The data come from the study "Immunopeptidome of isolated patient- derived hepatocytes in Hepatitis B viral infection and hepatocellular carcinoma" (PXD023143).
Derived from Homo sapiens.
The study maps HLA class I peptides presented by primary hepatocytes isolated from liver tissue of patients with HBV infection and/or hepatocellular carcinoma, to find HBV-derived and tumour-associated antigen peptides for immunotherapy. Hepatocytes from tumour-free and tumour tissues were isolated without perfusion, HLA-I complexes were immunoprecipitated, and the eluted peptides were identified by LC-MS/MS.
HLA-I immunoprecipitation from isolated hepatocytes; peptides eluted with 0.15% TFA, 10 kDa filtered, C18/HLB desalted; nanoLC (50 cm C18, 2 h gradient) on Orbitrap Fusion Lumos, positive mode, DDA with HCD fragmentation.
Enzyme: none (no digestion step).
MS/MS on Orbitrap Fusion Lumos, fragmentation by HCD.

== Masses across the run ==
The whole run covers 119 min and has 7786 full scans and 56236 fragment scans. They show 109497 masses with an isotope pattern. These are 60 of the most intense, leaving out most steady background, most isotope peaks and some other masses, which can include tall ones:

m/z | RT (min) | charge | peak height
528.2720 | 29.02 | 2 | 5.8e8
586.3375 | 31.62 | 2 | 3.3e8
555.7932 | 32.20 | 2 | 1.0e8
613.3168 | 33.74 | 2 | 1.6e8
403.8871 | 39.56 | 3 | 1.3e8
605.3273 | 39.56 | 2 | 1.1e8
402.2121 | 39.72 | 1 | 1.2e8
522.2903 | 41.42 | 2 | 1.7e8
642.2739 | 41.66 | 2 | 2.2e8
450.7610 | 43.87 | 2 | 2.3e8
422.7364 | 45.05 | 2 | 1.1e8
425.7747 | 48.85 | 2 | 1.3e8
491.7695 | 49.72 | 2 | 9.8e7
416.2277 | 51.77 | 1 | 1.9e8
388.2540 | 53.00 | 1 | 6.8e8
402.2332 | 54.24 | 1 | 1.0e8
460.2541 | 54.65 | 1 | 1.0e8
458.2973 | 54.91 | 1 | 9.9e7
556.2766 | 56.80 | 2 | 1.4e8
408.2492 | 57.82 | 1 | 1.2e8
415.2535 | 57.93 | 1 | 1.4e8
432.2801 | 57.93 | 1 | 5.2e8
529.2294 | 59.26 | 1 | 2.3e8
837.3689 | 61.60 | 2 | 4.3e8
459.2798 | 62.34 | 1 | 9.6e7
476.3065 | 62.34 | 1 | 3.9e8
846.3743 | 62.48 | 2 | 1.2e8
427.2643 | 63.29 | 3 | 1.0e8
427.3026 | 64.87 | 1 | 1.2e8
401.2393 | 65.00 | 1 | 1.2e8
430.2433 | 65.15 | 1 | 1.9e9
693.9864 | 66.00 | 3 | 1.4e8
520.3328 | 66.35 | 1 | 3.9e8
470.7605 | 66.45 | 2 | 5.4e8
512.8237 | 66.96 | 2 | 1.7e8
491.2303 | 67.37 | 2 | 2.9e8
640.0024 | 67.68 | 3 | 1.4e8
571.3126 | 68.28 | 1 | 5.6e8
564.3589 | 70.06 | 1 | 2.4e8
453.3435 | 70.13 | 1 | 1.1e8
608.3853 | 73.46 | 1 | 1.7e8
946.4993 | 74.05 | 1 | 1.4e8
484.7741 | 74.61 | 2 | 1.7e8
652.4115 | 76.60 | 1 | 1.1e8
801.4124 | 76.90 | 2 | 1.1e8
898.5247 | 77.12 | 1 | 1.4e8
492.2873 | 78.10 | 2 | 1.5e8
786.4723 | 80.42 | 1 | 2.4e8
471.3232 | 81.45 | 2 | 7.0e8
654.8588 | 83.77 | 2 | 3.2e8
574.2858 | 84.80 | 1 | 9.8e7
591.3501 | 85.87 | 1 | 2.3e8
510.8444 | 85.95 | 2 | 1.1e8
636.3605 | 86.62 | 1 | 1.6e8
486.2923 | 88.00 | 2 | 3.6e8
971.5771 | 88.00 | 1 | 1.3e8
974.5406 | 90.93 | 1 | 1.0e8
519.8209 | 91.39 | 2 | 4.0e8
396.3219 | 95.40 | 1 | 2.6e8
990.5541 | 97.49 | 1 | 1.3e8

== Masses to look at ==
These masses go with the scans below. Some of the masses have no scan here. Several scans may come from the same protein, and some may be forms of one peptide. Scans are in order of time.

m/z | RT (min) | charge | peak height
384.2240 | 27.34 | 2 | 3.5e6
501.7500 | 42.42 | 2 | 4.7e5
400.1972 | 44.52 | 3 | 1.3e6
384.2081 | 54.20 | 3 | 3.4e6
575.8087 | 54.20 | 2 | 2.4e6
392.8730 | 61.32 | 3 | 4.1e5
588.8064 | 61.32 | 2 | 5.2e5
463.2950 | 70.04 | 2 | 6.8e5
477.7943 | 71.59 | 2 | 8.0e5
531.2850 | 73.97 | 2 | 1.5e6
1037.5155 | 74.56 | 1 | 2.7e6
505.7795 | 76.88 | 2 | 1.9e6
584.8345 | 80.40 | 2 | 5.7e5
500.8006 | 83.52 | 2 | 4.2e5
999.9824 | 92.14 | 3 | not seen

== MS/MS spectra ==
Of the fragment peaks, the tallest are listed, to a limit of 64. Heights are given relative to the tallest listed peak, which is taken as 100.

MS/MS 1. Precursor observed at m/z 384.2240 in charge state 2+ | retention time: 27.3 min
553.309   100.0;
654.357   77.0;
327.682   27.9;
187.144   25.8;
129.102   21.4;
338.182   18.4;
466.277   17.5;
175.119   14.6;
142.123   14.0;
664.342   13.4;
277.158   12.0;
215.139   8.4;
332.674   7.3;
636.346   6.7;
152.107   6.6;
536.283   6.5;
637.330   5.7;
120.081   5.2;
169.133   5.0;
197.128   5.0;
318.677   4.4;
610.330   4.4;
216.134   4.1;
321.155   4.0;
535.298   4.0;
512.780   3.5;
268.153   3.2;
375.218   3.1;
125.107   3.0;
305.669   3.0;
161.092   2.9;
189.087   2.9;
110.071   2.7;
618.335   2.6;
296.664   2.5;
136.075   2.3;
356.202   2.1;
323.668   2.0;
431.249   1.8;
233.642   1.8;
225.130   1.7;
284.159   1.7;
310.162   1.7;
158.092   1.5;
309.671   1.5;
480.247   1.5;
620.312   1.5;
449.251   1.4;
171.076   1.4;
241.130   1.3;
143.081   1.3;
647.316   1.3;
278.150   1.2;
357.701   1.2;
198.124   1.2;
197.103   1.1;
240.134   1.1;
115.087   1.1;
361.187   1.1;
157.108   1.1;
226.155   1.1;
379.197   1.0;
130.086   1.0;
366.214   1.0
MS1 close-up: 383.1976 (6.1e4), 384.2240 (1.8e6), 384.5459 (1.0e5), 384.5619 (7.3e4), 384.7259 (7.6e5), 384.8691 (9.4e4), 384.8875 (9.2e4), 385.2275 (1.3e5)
Peptide call: unassigned

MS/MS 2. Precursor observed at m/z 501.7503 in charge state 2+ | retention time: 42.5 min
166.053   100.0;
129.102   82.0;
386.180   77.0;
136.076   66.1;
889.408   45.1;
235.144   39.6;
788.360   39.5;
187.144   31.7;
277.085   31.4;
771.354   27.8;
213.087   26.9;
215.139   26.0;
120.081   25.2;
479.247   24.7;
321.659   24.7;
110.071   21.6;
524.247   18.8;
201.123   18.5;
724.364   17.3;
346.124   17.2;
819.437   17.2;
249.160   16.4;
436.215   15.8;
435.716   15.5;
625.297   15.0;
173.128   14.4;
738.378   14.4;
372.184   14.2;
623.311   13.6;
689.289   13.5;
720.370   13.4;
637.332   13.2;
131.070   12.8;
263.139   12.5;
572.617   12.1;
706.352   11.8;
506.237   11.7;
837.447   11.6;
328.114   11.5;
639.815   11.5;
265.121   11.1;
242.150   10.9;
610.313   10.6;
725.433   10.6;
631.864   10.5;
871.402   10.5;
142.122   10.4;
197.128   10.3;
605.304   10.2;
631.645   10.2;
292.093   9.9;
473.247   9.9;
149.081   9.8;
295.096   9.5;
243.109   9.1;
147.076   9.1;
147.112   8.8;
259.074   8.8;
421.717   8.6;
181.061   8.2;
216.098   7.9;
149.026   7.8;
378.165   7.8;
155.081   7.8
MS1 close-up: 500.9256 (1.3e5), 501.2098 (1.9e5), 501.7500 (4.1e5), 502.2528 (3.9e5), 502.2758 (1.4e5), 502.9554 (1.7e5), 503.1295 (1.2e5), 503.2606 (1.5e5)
Peptide call: ITVGHETVM(ox) - 99%
Peak identities:
166.053 y1
889.408 y8
788.360 y7
187.144 a2
215.139 b2
110.071 Imm-H
201.123 y2-CH4SO
724.364 y7-CH4SO
819.437 b8-H2O
625.297 y6-CH4SO
738.378 b7
689.289 y6
720.370 b7-H2O
637.332 b6
837.447 b8
265.121 y2
871.402 y8-H2O
197.128 b2-H2O

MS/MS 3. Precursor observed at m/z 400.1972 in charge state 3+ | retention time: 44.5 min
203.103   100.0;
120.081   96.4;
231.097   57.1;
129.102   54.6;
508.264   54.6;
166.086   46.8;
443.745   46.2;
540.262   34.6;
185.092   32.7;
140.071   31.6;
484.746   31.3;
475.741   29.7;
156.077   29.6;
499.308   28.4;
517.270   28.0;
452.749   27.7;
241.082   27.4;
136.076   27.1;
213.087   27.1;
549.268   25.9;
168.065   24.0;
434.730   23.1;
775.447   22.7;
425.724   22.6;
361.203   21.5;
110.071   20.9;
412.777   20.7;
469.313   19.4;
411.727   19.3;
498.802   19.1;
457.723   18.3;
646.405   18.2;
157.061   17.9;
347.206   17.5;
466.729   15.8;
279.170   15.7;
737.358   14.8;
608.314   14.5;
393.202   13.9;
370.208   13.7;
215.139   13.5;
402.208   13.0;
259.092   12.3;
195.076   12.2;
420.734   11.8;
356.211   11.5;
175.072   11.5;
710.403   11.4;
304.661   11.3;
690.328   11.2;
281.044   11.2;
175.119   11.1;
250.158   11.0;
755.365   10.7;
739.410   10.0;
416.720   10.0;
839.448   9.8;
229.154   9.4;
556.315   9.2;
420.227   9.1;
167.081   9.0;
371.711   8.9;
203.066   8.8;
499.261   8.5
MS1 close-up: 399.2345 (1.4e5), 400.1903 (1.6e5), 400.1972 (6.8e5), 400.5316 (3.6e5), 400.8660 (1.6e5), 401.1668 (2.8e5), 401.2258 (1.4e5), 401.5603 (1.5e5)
Peptide call: TEEEM(ox)RKLF - 99%
Peak identities:
203.103 a2
120.081 Imm-F
231.097 b2
166.086 y1
540.262 y8-H2O^2+
484.746 y7^2+
475.741 y7-H2O^2+
517.270 y8-CH4SO^2+
452.749 y7-CH4SO^2+
213.087 b2-H2O
549.268 y8^2+
775.447 y6-CH4SO
646.405 y5-CH4SO
279.170 y2
710.403 y5
839.448 y6
420.227 y6^2+

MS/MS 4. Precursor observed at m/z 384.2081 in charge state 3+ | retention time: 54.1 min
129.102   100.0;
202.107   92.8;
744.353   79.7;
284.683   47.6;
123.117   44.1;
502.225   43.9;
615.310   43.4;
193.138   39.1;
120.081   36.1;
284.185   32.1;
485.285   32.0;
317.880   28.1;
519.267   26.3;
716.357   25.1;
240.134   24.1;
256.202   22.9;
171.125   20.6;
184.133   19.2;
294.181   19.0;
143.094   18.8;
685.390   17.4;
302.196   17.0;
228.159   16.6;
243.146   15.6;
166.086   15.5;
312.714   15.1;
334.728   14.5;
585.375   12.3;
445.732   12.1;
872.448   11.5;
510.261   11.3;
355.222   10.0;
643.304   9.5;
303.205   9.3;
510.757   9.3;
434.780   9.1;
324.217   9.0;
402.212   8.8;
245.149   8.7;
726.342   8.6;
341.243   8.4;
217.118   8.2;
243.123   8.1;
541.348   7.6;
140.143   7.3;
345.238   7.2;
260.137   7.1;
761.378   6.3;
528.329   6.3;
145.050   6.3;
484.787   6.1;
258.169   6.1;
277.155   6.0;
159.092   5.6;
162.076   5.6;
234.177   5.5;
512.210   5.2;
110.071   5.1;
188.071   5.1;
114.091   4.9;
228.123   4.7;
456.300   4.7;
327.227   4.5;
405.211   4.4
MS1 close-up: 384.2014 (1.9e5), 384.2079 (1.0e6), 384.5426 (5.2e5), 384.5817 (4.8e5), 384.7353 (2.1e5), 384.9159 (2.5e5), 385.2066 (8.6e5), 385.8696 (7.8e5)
Peptide call: LTREDLEKF - 90%
Peak identities:
615.310 b5
120.081 Imm-F
519.267 y8^2+
294.181 y2
166.086 y1
510.261 y8-H2O^2+
510.757 y8-NH3^2+
277.155 y2-NH3
405.211 y3-H2O

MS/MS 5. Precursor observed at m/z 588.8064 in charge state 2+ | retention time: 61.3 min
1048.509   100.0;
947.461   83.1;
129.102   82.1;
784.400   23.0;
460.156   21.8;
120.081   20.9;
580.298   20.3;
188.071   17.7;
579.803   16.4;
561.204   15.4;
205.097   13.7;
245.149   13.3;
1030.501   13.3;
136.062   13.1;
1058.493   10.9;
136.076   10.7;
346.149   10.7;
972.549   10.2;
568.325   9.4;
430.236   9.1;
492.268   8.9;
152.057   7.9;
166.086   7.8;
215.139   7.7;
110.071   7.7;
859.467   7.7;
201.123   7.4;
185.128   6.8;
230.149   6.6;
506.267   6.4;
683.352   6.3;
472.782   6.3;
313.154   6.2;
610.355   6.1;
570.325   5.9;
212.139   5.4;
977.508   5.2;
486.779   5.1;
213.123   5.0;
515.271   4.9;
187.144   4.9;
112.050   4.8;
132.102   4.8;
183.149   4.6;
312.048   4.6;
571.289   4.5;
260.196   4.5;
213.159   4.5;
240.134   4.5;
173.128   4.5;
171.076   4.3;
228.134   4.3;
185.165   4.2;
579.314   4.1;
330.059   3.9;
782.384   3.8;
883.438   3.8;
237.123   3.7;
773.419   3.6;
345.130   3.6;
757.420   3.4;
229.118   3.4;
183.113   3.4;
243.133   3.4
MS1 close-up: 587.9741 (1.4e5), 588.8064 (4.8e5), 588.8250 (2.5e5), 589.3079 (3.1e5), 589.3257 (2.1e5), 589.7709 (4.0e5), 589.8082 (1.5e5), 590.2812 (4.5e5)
Peptide call: KTYTDRVFF - 99%
Peak identities:
1048.509 y8
947.461 y7
784.400 y6
120.081 Imm-F
580.298 precursor-NH3^2+
579.803 precursor-H2O^2+
1030.501 y8-H2O
136.076 Imm-Y
568.325 y4
166.086 y1
230.149 b2
506.267 b8^2+
683.352 y5
313.154 y2
212.139 b2-H2O
213.123 b2-NH3
Likely also present: KAYGPKVDIW/2 at m/z 588.82, with y1 205.097, y6 757.420, b8 859.467, b9 972.549, y8 977.508

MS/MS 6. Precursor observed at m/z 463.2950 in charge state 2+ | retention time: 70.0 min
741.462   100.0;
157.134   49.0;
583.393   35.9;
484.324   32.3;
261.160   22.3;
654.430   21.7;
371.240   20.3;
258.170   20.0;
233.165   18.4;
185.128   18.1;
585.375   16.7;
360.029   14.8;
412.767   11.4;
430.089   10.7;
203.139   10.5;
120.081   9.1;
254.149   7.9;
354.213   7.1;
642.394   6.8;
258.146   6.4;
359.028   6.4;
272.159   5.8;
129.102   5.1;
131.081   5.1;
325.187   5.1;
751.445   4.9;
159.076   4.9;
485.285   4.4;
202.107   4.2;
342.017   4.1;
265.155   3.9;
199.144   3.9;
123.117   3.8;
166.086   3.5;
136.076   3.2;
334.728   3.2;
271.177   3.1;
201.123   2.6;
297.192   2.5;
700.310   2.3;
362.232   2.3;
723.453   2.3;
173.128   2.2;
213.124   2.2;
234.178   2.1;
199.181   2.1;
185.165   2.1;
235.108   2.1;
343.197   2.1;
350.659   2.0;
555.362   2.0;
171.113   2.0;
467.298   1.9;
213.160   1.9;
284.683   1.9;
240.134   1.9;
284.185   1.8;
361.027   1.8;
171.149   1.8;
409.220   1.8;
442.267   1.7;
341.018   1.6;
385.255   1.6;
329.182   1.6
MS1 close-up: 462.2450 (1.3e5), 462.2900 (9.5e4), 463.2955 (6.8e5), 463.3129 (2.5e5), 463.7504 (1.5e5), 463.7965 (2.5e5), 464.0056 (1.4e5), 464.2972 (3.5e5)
Peptide call: ALSAVLPRV - 99%
Peak identities:
741.462 y7
157.134 a2
583.393 y5
484.324 y4
654.430 y6
371.240 y3
185.128 b2
254.149 b3-H2O
354.213 y3-NH3
258.146 SAV internal
272.159 b3
131.081 SA-CO internal
325.187 b4-H2O
159.076 SA internal
201.123 LS internal
362.232 y7-H2O^2+
723.453 y7-H2O
173.128 LS-CO internal
185.165 VL-CO internal
343.197 b4
171.113 AV internal
467.298 y4-NH3
213.160 VL internal
240.134 SAV-H2O internal
442.267 b5

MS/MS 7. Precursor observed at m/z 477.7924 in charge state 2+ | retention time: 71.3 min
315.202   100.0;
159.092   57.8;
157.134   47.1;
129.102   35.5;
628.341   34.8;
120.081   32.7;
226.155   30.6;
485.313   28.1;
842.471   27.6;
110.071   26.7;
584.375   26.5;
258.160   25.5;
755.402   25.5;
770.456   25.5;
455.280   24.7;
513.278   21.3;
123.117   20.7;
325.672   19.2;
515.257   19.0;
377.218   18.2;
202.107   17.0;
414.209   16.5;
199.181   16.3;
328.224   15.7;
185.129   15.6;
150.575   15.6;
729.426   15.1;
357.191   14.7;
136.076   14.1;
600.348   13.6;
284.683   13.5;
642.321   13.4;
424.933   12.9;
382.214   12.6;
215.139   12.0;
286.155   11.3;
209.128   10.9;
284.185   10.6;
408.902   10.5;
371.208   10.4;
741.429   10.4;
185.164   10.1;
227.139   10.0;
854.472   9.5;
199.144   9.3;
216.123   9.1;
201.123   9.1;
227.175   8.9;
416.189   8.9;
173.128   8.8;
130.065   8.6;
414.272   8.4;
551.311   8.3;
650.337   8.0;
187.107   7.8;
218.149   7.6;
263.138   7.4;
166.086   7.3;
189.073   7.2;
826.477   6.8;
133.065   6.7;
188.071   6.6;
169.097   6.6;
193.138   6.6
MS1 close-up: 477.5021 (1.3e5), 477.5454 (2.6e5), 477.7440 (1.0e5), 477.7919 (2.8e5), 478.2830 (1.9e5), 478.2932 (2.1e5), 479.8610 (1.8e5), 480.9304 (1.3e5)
Peptide call: ALWVAVPKA - 99%
Peak identities:
315.202 y3
159.092 Imm-W
157.134 a2
485.313 y5
584.375 y6
770.456 y7
377.218 y7-NH3^2+
185.129 b2
357.191 WVA internal
371.208 b3
201.123 y2-NH3
414.272 y4
218.149 y2

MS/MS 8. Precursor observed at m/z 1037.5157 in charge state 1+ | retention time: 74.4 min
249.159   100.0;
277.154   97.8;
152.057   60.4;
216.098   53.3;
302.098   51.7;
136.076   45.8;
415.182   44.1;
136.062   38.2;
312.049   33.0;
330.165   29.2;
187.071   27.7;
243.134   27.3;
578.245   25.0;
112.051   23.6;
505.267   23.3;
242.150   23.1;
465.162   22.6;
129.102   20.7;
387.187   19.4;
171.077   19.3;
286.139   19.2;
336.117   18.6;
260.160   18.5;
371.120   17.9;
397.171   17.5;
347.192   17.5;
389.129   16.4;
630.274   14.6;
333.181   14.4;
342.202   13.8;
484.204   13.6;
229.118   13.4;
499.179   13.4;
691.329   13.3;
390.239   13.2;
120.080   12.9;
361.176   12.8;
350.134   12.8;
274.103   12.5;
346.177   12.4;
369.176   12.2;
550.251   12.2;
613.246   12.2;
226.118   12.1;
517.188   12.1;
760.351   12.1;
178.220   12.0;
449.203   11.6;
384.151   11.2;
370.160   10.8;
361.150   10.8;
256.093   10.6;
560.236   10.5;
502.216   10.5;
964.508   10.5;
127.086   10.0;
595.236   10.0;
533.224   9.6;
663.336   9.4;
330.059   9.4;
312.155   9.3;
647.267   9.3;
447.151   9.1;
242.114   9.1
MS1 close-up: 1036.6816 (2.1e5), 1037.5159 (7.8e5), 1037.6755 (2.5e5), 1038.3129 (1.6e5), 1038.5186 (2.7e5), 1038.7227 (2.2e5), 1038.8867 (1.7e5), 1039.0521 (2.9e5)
Peptide call: YLLDGESQL - 99%
Peak identities:
249.159 a2
277.154 b2
302.098 DGE internal
136.076 Imm-Y
415.182 LDGE internal
505.267 b4
242.150 y2-H2O
286.139 LDG internal
260.160 y2
347.192 y3
389.129 DGES internal
630.274 y6-H2O
342.202 LLD internal
691.329 b6
390.239 b3
274.103 GES internal
760.351 b7-H2O
256.093 GES-H2O internal
663.336 a6

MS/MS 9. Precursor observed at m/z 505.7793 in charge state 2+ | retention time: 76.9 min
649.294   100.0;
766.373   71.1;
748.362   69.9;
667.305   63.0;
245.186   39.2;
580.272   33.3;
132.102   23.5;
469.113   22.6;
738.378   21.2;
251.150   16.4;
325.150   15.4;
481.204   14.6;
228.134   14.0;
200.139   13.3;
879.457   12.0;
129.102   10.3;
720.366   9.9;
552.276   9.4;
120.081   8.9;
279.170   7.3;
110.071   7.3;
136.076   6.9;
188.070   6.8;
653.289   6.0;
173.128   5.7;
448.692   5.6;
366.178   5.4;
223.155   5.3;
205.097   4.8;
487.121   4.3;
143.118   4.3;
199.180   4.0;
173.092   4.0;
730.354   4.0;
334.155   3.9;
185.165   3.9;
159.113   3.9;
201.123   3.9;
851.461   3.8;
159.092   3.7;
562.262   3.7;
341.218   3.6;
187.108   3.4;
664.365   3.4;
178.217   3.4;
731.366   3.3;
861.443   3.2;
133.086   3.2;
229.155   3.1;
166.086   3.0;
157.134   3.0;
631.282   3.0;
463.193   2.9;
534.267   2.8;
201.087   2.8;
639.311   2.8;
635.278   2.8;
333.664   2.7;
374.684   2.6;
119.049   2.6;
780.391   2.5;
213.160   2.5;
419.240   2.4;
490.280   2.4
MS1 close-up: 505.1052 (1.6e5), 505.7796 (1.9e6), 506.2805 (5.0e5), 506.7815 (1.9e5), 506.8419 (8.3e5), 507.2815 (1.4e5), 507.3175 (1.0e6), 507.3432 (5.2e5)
Peptide call: HLDDVSVLL - 99%
Peak identities:
649.294 b6-H2O
766.373 b7
748.362 b7-H2O
667.305 b6
245.186 y2
580.272 b5
132.102 y1
738.378 a7
251.150 b2
325.150 b6-H2O^2+
481.204 b4
879.457 b8
552.276 a5
110.071 Imm-H
366.178 b3
223.155 a2
334.155 b6^2+
185.165 VL-CO internal
159.113 VS-CO internal
851.461 a8
562.262 b5-H2O
187.108 VS internal
861.443 b8-H2O
463.193 b4-H2O
639.311 a6
374.684 b7-H2O^2+
213.160 VL internal

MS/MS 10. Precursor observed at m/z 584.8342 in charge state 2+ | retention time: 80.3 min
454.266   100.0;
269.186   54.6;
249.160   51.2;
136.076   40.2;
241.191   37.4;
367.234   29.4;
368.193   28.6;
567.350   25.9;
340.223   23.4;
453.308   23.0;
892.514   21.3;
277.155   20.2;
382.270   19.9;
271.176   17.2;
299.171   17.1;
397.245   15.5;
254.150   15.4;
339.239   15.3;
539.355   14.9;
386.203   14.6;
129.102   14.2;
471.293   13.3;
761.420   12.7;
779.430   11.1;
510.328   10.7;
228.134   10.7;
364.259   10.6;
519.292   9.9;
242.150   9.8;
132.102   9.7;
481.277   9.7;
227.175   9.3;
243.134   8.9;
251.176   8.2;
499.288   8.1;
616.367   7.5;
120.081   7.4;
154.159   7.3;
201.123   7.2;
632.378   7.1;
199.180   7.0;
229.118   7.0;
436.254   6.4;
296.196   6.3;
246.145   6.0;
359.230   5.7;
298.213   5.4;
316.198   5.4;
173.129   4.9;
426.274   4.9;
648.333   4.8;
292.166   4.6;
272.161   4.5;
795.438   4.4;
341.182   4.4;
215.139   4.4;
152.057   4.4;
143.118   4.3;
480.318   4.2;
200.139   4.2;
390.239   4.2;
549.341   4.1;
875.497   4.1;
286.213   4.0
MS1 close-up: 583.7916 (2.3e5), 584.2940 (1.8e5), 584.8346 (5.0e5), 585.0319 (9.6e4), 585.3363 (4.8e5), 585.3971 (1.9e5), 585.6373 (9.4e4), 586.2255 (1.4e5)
Peptide call: YLLYKNLEL - 98%
Peak identities:
249.160 a2
136.076 Imm-Y
892.514 y7
277.155 b2
761.420 y6-H2O
779.430 y6
519.292 b8^2+
132.102 y1
243.134 y2-H2O
616.367 y5
795.438 b6
390.239 b3

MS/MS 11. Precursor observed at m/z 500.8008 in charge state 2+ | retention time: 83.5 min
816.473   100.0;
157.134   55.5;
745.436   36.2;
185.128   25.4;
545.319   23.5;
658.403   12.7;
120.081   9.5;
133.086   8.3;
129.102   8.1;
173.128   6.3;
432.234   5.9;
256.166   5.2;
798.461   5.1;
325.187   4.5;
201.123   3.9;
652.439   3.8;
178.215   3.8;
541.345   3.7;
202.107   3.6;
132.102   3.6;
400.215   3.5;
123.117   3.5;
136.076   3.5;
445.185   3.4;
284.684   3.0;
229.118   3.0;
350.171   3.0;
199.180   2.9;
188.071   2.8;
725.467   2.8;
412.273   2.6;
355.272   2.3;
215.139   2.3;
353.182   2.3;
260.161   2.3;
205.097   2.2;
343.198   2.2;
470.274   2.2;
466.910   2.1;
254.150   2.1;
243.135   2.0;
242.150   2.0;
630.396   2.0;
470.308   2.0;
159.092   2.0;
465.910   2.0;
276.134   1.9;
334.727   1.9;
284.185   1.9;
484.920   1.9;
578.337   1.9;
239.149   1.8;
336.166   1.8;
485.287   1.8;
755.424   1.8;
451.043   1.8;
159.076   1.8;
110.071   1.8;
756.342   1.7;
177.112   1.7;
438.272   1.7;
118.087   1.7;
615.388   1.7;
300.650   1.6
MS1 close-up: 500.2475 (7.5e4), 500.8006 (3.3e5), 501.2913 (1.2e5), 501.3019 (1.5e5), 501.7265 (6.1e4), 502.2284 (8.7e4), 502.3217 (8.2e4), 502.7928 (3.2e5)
Peptide call: AIASILRAW - 99%
Peak identities:
816.473 y7
157.134 a2
745.436 y6
185.128 b2
545.319 y4
658.403 y5
173.128 SI-CO internal
432.234 y3
256.166 b3
798.461 y7-H2O
325.187 b4-H2O
201.123 SI internal
725.467 b7
205.097 y1
343.198 b4
470.308 SILR internal
159.092 Imm-W
276.134 y2
159.076 AS internal
438.272 b5-H2O

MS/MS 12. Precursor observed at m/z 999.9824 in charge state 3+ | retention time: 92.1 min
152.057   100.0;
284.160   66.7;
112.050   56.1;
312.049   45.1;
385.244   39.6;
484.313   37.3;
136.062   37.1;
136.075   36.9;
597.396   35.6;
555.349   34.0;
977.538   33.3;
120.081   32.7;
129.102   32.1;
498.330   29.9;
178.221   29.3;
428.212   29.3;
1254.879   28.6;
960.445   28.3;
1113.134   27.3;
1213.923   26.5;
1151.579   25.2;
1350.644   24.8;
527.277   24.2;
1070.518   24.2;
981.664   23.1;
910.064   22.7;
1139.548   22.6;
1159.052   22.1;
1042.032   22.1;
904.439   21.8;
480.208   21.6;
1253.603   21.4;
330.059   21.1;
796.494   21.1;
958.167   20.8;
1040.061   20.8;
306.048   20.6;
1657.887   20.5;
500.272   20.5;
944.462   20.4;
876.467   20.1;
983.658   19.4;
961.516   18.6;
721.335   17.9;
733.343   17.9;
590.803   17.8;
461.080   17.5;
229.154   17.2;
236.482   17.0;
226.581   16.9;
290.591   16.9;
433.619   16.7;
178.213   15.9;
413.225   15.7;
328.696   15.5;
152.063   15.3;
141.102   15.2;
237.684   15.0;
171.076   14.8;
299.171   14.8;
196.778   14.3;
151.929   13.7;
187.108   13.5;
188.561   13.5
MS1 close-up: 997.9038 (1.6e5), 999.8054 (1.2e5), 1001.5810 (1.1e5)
Peptide call: none found

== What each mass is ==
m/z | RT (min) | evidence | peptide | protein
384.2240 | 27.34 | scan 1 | unknown | -
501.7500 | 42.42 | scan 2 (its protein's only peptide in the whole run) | ITVGHETVM(ox) | EEFSEC (rests on one peptide)
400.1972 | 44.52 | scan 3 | TEEEM(ox)RKLF | NONO
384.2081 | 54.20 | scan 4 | LTREDLEKF | CTBP2 (or a close relative)
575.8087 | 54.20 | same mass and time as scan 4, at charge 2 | LTREDLEKF | CTBP2 (or a close relative)
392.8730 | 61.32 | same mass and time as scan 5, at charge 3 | KTYTDRVFF | PLXNB2
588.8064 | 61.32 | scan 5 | KTYTDRVFF | PLXNB2
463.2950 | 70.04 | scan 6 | ALSAVLPRV | PDE2A
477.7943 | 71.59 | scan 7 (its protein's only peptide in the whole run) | ALWVAVPKA | TMEM44 (rests on one peptide)
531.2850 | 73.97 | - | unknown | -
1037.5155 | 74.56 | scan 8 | YLLDGESQL | PDE2A
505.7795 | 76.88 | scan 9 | HLDDVSVLL | PDE2A
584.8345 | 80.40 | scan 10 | YLLYKNLEL | PDE2A
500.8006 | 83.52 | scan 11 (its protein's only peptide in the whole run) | AIASILRAW | RGL1 (rests on one peptide)
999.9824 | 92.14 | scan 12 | unknown | -

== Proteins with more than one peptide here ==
- Scans 6, 8, 9 and 10: 4 peptides of cGMP-dependent 3',5'-cyclic phosphodiesterase (PDE2A, O00408). These scans cover residues 70-78, 84-92, 406-414 and 669-677 of its 941 residues.